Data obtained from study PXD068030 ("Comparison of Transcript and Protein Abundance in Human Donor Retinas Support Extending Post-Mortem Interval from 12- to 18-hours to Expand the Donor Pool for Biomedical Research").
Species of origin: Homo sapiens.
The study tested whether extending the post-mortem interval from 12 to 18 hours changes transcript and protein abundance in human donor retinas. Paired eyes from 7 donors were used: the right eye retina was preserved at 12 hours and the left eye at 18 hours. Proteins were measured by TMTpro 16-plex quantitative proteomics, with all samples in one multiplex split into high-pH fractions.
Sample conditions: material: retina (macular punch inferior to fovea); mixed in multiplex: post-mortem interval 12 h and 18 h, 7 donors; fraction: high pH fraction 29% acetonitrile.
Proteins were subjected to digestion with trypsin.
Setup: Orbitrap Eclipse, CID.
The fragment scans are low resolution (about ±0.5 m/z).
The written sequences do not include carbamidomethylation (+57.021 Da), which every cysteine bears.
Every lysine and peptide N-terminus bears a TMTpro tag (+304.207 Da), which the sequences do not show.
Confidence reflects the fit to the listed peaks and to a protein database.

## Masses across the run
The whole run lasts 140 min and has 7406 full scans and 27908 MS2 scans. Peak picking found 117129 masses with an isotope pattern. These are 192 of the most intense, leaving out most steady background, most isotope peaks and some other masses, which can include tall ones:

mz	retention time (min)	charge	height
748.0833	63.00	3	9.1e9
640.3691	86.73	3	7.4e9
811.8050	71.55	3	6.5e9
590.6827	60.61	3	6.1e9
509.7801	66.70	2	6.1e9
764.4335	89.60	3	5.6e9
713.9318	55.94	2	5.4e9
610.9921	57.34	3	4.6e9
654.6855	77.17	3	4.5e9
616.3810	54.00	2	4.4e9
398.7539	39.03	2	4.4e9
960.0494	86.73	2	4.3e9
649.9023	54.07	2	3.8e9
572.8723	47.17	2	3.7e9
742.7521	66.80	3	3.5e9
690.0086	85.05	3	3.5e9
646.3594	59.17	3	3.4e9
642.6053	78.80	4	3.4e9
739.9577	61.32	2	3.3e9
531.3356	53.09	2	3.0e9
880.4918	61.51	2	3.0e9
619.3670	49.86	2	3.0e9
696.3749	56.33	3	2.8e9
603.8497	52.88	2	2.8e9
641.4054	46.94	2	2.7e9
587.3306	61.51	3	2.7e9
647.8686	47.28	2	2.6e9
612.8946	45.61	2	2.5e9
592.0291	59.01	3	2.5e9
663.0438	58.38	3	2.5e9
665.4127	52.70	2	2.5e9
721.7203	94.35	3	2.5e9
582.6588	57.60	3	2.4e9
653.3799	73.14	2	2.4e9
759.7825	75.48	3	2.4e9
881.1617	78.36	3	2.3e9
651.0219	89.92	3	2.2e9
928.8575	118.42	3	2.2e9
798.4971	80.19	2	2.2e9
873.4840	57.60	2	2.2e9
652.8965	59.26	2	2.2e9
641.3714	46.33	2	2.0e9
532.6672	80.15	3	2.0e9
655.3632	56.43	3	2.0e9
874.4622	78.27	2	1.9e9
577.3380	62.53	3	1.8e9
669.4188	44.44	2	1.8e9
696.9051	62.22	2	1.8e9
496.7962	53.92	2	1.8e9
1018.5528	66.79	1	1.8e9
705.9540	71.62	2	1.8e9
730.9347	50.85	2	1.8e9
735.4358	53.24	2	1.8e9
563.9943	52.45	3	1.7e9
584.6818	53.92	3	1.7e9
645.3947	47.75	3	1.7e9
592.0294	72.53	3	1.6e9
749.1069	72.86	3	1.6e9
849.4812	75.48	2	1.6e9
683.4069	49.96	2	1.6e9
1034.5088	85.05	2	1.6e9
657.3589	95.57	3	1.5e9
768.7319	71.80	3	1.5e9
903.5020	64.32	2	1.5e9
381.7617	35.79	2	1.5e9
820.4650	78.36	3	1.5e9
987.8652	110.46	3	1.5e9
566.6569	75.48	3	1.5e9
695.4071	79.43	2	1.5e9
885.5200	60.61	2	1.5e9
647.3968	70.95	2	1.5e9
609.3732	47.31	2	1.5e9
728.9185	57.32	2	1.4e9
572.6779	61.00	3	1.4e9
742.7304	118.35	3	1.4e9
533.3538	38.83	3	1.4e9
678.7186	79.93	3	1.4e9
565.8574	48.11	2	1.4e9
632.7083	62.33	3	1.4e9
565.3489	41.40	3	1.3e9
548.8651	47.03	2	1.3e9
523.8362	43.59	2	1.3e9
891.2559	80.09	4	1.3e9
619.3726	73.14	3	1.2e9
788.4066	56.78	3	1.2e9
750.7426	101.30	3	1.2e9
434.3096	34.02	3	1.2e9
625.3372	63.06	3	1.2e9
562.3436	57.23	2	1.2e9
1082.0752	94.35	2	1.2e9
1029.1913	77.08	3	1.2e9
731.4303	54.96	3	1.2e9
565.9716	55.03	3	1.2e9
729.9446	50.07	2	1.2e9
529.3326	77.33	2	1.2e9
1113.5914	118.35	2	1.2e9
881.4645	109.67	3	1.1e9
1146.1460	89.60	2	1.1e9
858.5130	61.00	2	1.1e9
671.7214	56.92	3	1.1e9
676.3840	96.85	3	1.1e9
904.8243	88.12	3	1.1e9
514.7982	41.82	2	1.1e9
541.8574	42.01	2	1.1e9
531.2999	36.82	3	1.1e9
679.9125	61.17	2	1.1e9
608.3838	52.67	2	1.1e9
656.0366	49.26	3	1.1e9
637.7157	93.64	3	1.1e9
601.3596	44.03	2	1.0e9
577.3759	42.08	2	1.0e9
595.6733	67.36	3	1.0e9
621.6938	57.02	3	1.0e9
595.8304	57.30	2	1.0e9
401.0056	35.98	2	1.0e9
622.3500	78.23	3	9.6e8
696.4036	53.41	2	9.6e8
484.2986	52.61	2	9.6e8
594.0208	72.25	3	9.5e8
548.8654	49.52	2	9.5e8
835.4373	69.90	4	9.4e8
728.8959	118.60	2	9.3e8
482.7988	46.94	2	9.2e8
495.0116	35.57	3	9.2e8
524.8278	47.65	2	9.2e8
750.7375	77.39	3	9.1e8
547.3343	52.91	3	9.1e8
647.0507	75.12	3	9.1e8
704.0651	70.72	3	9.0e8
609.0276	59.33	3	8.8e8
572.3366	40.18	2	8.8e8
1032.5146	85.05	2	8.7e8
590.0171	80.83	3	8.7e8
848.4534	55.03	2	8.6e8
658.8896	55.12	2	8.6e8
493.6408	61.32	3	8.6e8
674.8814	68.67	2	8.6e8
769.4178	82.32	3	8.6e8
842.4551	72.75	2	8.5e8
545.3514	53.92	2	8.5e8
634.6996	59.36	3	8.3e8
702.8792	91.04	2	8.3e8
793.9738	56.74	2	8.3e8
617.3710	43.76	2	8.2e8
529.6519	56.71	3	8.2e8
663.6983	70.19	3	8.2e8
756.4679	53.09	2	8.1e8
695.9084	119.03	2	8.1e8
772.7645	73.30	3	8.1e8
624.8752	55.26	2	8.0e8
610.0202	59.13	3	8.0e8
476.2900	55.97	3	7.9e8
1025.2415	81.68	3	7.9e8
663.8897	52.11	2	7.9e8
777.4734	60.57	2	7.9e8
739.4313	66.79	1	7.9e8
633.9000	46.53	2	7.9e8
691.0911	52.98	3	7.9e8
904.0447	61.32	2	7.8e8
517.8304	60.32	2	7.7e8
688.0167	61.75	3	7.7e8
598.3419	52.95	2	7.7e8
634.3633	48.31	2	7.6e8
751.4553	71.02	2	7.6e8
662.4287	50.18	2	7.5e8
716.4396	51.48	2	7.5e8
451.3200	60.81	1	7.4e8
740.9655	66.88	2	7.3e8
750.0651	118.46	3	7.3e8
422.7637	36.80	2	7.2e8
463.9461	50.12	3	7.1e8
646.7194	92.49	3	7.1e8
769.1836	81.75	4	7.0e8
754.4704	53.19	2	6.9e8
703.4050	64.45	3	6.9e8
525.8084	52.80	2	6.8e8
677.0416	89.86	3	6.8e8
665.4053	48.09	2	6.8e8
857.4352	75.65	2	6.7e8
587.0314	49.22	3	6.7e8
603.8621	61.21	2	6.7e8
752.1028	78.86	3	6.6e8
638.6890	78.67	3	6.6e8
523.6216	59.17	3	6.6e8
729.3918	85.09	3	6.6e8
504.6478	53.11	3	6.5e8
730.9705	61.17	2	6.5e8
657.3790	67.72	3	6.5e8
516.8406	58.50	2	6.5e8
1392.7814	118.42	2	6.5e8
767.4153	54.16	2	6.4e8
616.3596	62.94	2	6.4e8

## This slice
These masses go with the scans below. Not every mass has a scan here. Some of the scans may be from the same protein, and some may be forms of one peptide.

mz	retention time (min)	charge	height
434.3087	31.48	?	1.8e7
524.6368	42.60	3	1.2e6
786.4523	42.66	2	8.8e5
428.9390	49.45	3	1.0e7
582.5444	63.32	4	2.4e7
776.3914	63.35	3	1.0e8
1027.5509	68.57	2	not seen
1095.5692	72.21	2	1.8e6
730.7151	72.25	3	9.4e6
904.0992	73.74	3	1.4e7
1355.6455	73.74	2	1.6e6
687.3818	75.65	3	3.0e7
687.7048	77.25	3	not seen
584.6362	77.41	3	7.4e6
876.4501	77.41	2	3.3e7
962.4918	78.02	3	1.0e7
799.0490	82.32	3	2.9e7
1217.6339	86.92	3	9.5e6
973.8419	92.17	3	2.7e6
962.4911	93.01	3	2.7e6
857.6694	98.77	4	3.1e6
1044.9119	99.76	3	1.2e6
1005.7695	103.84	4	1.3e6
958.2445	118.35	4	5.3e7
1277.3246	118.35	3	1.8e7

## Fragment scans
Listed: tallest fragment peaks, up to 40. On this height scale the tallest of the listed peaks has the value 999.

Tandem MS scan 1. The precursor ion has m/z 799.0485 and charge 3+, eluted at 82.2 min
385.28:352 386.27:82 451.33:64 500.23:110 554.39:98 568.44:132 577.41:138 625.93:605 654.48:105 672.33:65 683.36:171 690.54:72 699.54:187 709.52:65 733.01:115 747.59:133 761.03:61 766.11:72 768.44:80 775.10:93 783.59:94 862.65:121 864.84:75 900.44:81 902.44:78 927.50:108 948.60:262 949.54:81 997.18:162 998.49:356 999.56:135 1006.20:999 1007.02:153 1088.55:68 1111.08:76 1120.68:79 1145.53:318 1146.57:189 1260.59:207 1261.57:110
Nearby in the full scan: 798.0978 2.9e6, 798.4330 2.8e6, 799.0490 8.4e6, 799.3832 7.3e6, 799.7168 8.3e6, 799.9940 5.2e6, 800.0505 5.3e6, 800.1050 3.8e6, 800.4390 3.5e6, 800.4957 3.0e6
Assignments:
- y3, 385.28
- y3 13C, 386.27
- y4, 500.23
- b7++, 568.44
- b8++, 625.93
- b9++, 654.48
- y6, 672.33
- b3, 683.36
- y12-H2O++, 690.54
- y12++, 699.54
- b10++, 747.59
- a4, 768.44
- b12++, 862.65
- y8, 902.44
- b5, 927.50
- b14++, 948.60
- b15-H2O++, 997.18
- b6, 998.49
- b6 13C, 999.56
- b15++, 1006.20
- y9, 1088.55
- b17++, 1111.08
- y10, 1145.53
- y10 13C, 1146.57
- y11, 1260.59
- y11 13C, 1261.57
Putative IDs:
1. ACFLMAHN(deam)GWVMGDDPLR	confident, 98%
Protein: Glycogen debranching enzyme (AGL, P35573)

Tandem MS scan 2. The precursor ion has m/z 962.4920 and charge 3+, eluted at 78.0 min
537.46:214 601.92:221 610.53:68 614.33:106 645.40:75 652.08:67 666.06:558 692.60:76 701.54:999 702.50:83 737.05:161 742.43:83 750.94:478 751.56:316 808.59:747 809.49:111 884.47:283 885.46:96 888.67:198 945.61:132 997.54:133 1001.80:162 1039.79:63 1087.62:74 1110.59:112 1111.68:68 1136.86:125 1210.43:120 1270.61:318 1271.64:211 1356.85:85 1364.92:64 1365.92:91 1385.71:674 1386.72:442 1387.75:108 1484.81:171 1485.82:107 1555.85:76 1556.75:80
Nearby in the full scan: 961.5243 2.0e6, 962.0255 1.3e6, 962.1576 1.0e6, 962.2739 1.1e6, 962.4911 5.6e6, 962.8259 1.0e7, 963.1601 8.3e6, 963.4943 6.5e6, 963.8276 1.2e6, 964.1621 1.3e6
Assignments:
- b6++, 537.46
- b7++, 601.92
- y4, 614.33
- b3, 645.40
- b8++, 666.06
- b9++, 701.54
- b10++, 750.94
- b11++ or b4, 808.59
- y7, 884.47
- y7 13C, 885.46
- b12++, 888.67
- b5, 945.61
- y8, 997.54
- b14++, 1001.80
- y17++, 1039.79
- y9, 1110.59
- y9 13C, 1111.68
- b17++, 1136.86
- b18++, 1210.43
- y10, 1270.61
- y10 13C, 1271.64
- y11, 1385.71
- y11 13C, 1386.72
- y12, 1484.81
- y12 13C, 1485.82
- y13, 1555.85
- y13 13C, 1556.75
Putative IDs:
1. LINYHQEQAVN(deam)CLLGNVFYER	confident, 98%
Protein: Glycogen debranching enzyme (AGL, P35573)

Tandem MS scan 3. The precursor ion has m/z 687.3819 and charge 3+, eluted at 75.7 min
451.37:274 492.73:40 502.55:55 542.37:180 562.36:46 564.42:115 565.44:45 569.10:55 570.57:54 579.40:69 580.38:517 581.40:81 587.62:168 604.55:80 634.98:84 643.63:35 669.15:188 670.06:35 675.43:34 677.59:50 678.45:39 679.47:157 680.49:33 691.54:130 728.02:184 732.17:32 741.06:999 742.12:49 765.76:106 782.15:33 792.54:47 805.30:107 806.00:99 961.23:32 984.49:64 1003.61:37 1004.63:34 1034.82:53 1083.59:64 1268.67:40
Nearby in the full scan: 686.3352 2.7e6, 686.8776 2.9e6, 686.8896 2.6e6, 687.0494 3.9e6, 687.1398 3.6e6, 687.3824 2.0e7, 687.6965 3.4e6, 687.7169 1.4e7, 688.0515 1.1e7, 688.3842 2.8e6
Assignments:
- y1, 451.37
- b6++, 542.37
- y2, 580.38
- y2 13C, 581.40
- y8-H2O++, 587.62
- b8++, 634.98
- y3, 679.47
- y3 13C, 680.49
- b9++, 691.54
- b10++, 741.06
- y4, 792.54
- b11++, 805.30
- b5, 984.49
- b6, 1083.59
- b8, 1268.67
Putative IDs:
1. YTWNDVGQLVEK	confident, 99%
Protein: Glycogen debranching enzyme (AGL, P35573)

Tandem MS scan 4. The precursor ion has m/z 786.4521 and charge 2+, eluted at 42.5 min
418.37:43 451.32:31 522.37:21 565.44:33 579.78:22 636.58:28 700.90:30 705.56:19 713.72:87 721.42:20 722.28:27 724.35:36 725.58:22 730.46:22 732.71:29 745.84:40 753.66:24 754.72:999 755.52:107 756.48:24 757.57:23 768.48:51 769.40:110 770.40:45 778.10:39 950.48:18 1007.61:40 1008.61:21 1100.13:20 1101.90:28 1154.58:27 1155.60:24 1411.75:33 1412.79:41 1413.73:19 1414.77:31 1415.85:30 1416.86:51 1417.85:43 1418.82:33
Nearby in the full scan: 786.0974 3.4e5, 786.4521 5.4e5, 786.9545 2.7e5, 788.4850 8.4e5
Assignments:
- b1, 418.37
- y1, 451.32
- y2, 522.37
- b2, 565.44
- y4, 724.35
- y6, 950.48
- y7, 1007.61
- y7 13C, 1008.61
- y8, 1154.58
- y8 13C, 1155.60
Putative IDs:
1. LM(ox)GPETTAK	probable, 90%
Protein: Glycogen debranching enzyme (AGL, P35573)

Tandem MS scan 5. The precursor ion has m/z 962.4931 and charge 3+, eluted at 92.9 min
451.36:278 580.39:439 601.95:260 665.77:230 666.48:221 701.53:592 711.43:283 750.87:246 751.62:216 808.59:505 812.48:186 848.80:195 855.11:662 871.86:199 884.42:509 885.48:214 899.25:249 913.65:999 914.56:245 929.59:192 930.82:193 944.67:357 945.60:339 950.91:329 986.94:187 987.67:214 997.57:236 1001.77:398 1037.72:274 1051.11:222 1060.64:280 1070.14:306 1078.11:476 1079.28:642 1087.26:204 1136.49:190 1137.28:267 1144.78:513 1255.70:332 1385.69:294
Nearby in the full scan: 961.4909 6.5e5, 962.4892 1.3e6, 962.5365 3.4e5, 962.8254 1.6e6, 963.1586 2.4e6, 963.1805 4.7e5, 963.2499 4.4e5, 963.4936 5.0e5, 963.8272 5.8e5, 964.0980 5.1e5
Same precursor as scan 2, but 15 min later. Recurring here: scan 2's b8++, b9++, b10++, b14++, b17++, y7, y8 and y11.
Assignments:
- b7++, 601.95
- b8++, 665.77
- b9++, 701.53
- b10++, 750.87
- b4 or b11++, 808.59
- y7, 884.42
- y7 13C, 885.48
- y8, 997.57
- b14++, 1001.77
- b16-H2O++, 1078.11
- b16++, 1087.26
- b17++, 1136.49
- y11, 1385.69
Putative IDs:
1. LINYHQEQAVN(deam)CLLGNVFYER	probable, 85%
Protein: Glycogen debranching enzyme (AGL, P35573)

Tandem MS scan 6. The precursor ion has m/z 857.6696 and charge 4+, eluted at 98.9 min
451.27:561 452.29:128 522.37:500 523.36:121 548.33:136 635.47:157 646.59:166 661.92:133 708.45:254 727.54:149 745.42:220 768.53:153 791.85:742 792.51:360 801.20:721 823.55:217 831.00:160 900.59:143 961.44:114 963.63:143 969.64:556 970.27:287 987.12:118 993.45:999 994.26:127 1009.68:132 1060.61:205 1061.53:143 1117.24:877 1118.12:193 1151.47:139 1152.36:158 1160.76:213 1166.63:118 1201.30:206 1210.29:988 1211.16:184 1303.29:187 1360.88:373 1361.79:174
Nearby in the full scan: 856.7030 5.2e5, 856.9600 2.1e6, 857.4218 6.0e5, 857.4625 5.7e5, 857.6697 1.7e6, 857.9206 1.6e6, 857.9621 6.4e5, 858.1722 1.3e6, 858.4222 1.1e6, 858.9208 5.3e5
Assignments:
- y1, 451.27
- y1 13C, 452.29
- y2, 522.37
- y2 13C, 523.36
- y3, 708.45
- b12++, 768.53
- y4, 823.55
- b7, 961.44
- y5, 1009.68
- b17++, 1060.61
- b18++, 1117.24
- b19++, 1160.76
- b20-H2O++, 1201.30
- b20++, 1210.29
- b21++, 1303.29
- b22++, 1360.88
Putative IDs:
1. SN(deam)GGNLLCAVDESNDHMLSVWDWAK	likely, 70%
2. SNGGN(deam)LLCAVDESNDHMLSVWDWAK	unlikely, 10%
Too few site-determining ions to place the modification firmly.
Protein: Echinoderm microtubule-associated protein-like 2 (EML2, O95834), if the peptide is right

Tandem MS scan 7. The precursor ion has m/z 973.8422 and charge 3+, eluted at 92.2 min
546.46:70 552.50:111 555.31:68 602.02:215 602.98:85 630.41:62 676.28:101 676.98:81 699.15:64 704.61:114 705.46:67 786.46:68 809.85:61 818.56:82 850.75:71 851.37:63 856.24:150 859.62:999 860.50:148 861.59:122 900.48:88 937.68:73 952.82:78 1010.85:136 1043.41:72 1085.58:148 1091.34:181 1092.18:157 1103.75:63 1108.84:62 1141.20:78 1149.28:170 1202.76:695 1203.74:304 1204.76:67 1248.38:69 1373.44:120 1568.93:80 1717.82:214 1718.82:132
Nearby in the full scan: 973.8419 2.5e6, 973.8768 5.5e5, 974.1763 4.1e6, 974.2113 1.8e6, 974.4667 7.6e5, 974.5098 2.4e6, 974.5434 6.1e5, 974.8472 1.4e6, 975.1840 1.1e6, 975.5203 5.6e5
Assignments:
- b8++, 552.50
- b9++, 602.02
- b3, 630.41
- y6, 786.46
- b5, 818.56
- y15++, 859.62
- y7, 900.48
- y17++, 937.68
- b17++, 1010.85
- y9, 1085.58
- b8, 1103.75
- b19++, 1149.28
- b9, 1202.76
- b9 13C, 1203.74
- b23++, 1373.44
- y15, 1717.82
- y15 13C, 1718.82
Putative IDs:
1. VILTSIDGVPGSDYINANYIDGYR	probable, 90%
Protein: Receptor-type tyrosine-protein phosphatase F (PTPRF, P10586)

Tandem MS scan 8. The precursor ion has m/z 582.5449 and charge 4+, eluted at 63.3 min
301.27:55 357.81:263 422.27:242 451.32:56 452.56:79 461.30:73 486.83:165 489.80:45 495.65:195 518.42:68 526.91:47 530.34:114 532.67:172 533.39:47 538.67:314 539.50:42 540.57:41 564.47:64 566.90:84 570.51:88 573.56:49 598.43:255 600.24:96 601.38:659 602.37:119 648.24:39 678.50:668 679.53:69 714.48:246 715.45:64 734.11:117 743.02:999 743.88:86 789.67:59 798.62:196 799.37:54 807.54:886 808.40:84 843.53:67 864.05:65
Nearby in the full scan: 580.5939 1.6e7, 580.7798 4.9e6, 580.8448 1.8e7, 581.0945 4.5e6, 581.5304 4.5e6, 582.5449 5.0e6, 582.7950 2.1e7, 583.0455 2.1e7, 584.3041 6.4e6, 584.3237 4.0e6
Assignments:
- b5++, 357.81
- b6++, 422.27
- y1, 451.32
- y4++, 461.30
- b7++, 486.83
- y8+++, 495.65
- y5++, 518.42
- b3, 530.34
- y9+++, 538.67
- b8++, 566.90
- y2-H2O or y10-H2O+++, 570.51
- y6++, 598.43
- y11+++, 600.24
- b4, 601.38
- b4 13C, 602.37
- y7++, 678.50
- b5, 714.48
- b5 13C, 715.45
- y8++, 743.02
- y9++, 807.54
- b6, 843.53
- y10++, 864.05
Putative IDs:
1. GPAAIEECCNWFHK	confident, 99%
Protein: Glycogen debranching enzyme (AGL, P35573)

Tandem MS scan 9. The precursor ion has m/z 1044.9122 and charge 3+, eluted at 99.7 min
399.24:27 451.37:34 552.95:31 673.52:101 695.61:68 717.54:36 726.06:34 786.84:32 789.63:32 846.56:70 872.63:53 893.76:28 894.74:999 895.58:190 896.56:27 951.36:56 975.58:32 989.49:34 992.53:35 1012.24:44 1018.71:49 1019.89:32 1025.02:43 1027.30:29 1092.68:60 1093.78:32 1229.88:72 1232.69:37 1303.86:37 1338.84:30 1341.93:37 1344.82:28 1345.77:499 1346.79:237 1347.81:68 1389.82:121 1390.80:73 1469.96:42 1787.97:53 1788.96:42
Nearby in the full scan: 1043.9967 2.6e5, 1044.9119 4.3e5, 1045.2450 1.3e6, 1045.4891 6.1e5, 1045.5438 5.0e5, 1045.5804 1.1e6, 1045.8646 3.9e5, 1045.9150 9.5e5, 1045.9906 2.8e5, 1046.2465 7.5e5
Assignments:
- y1, 451.37
- b9++, 673.52
- y10++, 695.61
- b4, 717.54
- y4, 789.63
- b13++, 872.63
- y14++, 894.74
- b6, 975.58
- b16-H2O++, 1012.24
- y7, 1092.68
- y7 13C, 1093.78
- b8, 1232.69
- b22++, 1341.93
- b9, 1345.77
- b9 13C, 1346.79
- y10, 1389.82
- y10 13C, 1390.80
- y14, 1787.97
- y14 13C, 1788.96
Putative IDs:
1. LSVLEEEQLPPGFPSIDMGPQLK	probable, 90%
Protein: Receptor-type tyrosine-protein phosphatase F (PTPRF, P10586)

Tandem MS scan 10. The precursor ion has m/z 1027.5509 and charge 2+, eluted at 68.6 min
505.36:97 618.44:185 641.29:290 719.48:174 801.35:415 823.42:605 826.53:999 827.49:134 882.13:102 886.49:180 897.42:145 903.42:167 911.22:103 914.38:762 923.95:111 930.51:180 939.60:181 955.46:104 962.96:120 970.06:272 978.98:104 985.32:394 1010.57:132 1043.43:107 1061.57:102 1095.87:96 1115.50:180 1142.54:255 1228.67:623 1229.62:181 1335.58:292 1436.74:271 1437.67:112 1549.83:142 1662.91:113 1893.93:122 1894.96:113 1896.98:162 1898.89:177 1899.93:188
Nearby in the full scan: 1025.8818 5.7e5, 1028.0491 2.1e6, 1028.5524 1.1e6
Assignments:
- b2, 505.36
- b3, 618.44
- b4, 719.48
- y8, 826.53
- y8 13C, 827.49
- b6, 939.60
- y9, 955.46
- y10, 1115.50
- b8, 1228.67
- b8 13C, 1229.62
- y12, 1335.58
- y13, 1436.74
- y13 13C, 1437.67
- y14, 1549.83
- y15, 1662.91
Putative IDs:
1. SLLTGYCEPPTGVSLR	probable, 90%
Protein: Cytochrome c1, heme protein, mitochondrial (CYC1, P08574)

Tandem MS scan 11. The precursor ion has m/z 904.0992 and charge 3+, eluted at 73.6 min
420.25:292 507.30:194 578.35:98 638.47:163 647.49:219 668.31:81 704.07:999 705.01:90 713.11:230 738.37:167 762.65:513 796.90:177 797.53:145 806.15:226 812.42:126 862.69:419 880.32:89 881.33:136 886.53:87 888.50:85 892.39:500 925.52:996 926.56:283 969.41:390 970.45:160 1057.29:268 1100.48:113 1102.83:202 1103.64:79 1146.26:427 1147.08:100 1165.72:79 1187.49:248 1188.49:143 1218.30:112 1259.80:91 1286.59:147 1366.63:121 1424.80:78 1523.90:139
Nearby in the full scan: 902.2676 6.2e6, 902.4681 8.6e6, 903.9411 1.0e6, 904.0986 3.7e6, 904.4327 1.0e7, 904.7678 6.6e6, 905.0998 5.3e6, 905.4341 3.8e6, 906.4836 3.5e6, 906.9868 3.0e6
Assignments:
- y4, 420.25
- y5, 507.30
- y6, 578.35
- b11-H2O++, 704.07
- b11++, 713.11
- y7, 738.37
- b12++, 762.65
- b13-H2O++, 796.90
- b13++, 806.15
- b5, 812.42
- b14-H2O++, 862.69
- y8-H2O, 880.32
- y8-NH3, 881.33
- b6, 925.52
- b6 13C, 926.56
- y9, 969.41
- y9 13C, 970.45
- y10, 1100.48
- b18++, 1102.83
- b19++, 1146.26
- b20-H2O++, 1165.72
- y11, 1187.49
- y11 13C, 1188.49
- b21++, 1218.30
- b22-H2O++, 1259.80
- y12, 1286.59
- b11, 1424.80
- b12, 1523.90
Putative IDs:
1. SAYDALPSTTIVSMACCASGSTR	probable, 90%
Protein: Glycogen debranching enzyme (AGL, P35573)

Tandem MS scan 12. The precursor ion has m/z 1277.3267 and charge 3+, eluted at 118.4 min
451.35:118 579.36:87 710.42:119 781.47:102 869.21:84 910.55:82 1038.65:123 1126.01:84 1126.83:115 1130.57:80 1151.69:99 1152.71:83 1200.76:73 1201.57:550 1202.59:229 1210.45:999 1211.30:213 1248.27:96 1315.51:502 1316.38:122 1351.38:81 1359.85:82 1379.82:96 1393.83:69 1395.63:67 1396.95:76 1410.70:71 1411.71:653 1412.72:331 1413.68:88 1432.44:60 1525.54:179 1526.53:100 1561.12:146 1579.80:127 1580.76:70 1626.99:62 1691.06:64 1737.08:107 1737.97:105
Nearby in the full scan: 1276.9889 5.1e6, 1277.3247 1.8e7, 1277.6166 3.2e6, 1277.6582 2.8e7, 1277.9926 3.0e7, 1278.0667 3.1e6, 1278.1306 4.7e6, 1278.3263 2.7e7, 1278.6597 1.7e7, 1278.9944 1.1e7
Assignments:
- y1, 451.35
- y2, 579.36
- y3, 710.42
- y4, 781.47
- y12++ or b14++, 869.21
- y5, 910.55
- y6 or b17-H2O++, 1038.65
- y17++, 1126.01
- b7, 1130.57
- y7, 1151.69
- b8, 1201.57
- b8 13C, 1202.59
- y19++, 1210.45
- y21++, 1315.51
- y9, 1379.82
- b23++, 1396.95
- b10, 1411.71
- b10 13C, 1412.72
- b25++, 1525.54
- b26++, 1561.12
- b12, 1579.80
- b12 13C, 1580.76
- y12, 1737.08
- y12 13C, 1737.97
Putative IDs:
1. M(ox)YPTDDSAPLPAGTLDQPLFEVIQEAMQK	confident, 99%
Protein: Glycogen debranching enzyme (AGL, P35573)

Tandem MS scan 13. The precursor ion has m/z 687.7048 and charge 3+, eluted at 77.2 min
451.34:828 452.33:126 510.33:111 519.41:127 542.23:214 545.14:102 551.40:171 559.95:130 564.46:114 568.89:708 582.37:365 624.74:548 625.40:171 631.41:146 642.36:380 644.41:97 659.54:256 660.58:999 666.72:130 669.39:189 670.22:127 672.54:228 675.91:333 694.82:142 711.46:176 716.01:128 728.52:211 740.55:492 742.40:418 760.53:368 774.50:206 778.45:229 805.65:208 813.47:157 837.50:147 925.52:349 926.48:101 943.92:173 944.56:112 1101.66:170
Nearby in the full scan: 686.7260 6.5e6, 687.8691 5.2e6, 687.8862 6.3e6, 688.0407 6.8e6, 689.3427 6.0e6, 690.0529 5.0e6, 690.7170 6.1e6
Assignments:
- y1, 451.34
- y1 13C, 452.33
- b8++, 551.40
- y2-H2O, 564.46
- y2, 582.37
- b9++, 624.74
- y8++, 644.41
- b4, 659.54
- b10++, 660.58
- b11++, 740.55
- y3, 742.40
- b5, 774.50
- y4, 813.47
- b8, 1101.66
Putative IDs:
1. ALAVDPTEFACMK	confident, 99%
Protein: Photoreceptor-specific nuclear receptor (NR2E3, Q9Y5X4)

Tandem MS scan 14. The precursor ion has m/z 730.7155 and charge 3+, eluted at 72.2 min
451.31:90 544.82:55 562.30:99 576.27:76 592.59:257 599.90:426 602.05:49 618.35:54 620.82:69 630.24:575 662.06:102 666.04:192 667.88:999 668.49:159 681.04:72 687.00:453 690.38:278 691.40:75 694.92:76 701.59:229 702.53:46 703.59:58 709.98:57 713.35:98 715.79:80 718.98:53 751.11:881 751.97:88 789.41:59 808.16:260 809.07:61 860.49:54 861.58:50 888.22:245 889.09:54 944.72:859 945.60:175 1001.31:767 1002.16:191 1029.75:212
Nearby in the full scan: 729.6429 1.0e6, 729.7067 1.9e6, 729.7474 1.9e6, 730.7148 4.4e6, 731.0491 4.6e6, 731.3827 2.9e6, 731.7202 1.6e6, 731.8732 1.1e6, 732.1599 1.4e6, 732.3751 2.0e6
Relative to scan 2, the neutral mass is about 695.33 Da lighter. The peaks in common include scan 2's b7++, b8++, b9++, b10++, b12++ and b14++. Shifted by that mass: scan 2's y11 to 690.38 (y6 here), y12 to 789.41 (y7 here), y13 to 860.49 (y8 here).
Assignments:
- y5, 576.27
- b7++, 602.05
- b8++, 666.04
- y6, 690.38
- y6 13C, 691.40
- b9++, 701.59
- b10++, 751.11
- y7, 789.41
- b11++, 808.16
- y8, 860.49
- b12++, 888.22
- b13++, 944.72
- b14++, 1001.31
- b15++, 1029.75
Putative IDs:
1. LINYHQEQAVNCLLGN	confident, 99%
Protein: Glycogen debranching enzyme (AGL, P35573)

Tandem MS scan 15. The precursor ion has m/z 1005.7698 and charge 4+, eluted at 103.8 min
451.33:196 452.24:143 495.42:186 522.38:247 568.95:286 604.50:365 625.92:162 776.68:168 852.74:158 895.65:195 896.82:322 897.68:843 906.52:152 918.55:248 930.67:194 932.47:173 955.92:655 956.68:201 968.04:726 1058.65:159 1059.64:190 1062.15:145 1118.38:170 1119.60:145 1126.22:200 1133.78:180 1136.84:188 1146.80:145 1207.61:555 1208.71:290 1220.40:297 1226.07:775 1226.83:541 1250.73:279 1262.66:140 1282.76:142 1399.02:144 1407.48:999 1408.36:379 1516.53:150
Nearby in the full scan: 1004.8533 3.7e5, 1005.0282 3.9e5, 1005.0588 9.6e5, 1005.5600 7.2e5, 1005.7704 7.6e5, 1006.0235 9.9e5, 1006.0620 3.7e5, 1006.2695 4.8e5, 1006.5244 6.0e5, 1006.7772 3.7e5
Assignments:
- y1, 451.33
- b7++, 495.42
- y2, 522.38
- b9++, 604.50
- y9++, 625.92
- b6, 918.55
- b18++, 1118.38
- b9, 1207.61
- b9 13C, 1208.71
- y9, 1250.73
- y23++, 1407.48
- y25++, 1516.53
Putative IDs:
1. FPGQAIAM(ox)APPIYTDVLEFDDGTPATMSQIAK	probable, 85%
Protein: Cytochrome c1, heme protein, mitochondrial (CYC1, P08574)

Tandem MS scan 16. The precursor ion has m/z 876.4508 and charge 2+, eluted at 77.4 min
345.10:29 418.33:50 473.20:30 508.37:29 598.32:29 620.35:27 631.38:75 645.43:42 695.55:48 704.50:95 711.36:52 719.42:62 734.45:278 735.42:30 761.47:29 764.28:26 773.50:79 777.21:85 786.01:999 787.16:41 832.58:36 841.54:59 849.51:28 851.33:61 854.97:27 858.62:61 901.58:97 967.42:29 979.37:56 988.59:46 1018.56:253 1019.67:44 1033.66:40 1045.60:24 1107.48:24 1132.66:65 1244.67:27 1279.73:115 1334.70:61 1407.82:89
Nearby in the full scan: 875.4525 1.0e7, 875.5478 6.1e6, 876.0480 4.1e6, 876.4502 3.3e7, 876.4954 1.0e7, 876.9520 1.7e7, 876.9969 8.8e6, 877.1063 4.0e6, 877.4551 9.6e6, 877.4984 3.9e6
Assignments:
- y2, 345.10
- b1, 418.33
- y3, 473.20
- y4, 620.35
- b3, 645.43
- y6, 764.28
- b4, 773.50
- y7, 851.33
- b5, 901.58
- y8, 979.37
- b6, 988.59
- b7, 1045.60
- y9, 1107.48
- b8, 1132.66
- b9, 1279.73
- y11, 1334.70
- b10, 1407.82
Putative IDs:
1. LNLQQSGSFQYY	confident, 99%
Protein: Glycogen debranching enzyme (AGL, P35573)

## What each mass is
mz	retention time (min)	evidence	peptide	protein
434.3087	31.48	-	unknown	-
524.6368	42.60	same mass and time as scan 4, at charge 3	LM(ox)GPETTAK	AGL
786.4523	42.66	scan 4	LM(ox)GPETTAK	AGL
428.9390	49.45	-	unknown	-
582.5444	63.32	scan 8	GPAAIEECCNWFHK	AGL
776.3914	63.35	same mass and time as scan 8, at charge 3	GPAAIEECCNWFHK	AGL
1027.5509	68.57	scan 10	SLLTGYCEPPTGVSLR	CYC1
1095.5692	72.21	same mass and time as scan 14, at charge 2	LINYHQEQAVNCLLGN	AGL
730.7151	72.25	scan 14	LINYHQEQAVNCLLGN	AGL
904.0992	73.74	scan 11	SAYDALPSTTIVSMACCASGSTR	AGL
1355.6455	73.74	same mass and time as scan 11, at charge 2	SAYDALPSTTIVSMACCASGSTR	AGL
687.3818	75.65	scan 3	YTWNDVGQLVEK	AGL
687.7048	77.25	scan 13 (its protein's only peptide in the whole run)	ALAVDPTEFACMK	NR2E3 (rests on one peptide)
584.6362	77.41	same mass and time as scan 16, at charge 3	LNLQQSGSFQYY	AGL
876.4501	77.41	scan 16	LNLQQSGSFQYY	AGL
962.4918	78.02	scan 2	LINYHQEQAVN(deam)CLLGNVFYER	AGL
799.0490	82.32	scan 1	ACFLMAHN(deam)GWVMGDDPLR	AGL
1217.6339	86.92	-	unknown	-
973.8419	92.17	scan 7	VILTSIDGVPGSDYINANYIDGYR	PTPRF
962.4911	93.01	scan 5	LINYHQEQAVN(deam)CLLGNVFYER	AGL
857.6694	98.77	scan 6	SN(deam)GGNLLCAVDESNDHMLSVWDWAK (uncertain)	EML2, if the peptide is right
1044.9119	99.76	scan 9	LSVLEEEQLPPGFPSIDMGPQLK	PTPRF
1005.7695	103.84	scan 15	FPGQAIAM(ox)APPIYTDVLEFDDGTPATMSQIAK	CYC1
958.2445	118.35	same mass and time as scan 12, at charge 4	M(ox)YPTDDSAPLPAGTLDQPLFEVIQEAMQK	AGL
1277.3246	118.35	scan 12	M(ox)YPTDDSAPLPAGTLDQPLFEVIQEAMQK	AGL

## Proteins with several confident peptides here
- Scans 1, 2, 3, 4, 5, 8, 11, 12, 14 and 16: 9 peptides of Glycogen debranching enzyme (AGL, P35573). These scans cover residues 83-94, 192-203, 363-376, 388-408, 452-469, 636-658, 1182-1210 and 1468-1476 of its 1532 residues.
- Scans 7 and 9: 2 peptides of Receptor-type tyrosine-protein phosphatase F (PTPRF, P10586). These scans cover residues 122-144 and 1392-1415 of its 1907 residues.
- Scans 10 and 15: 2 peptides of Cytochrome c1, heme protein, mitochondrial (CYC1, P08574). These scans cover residues 213-228 and 237-268 of its 325 residues.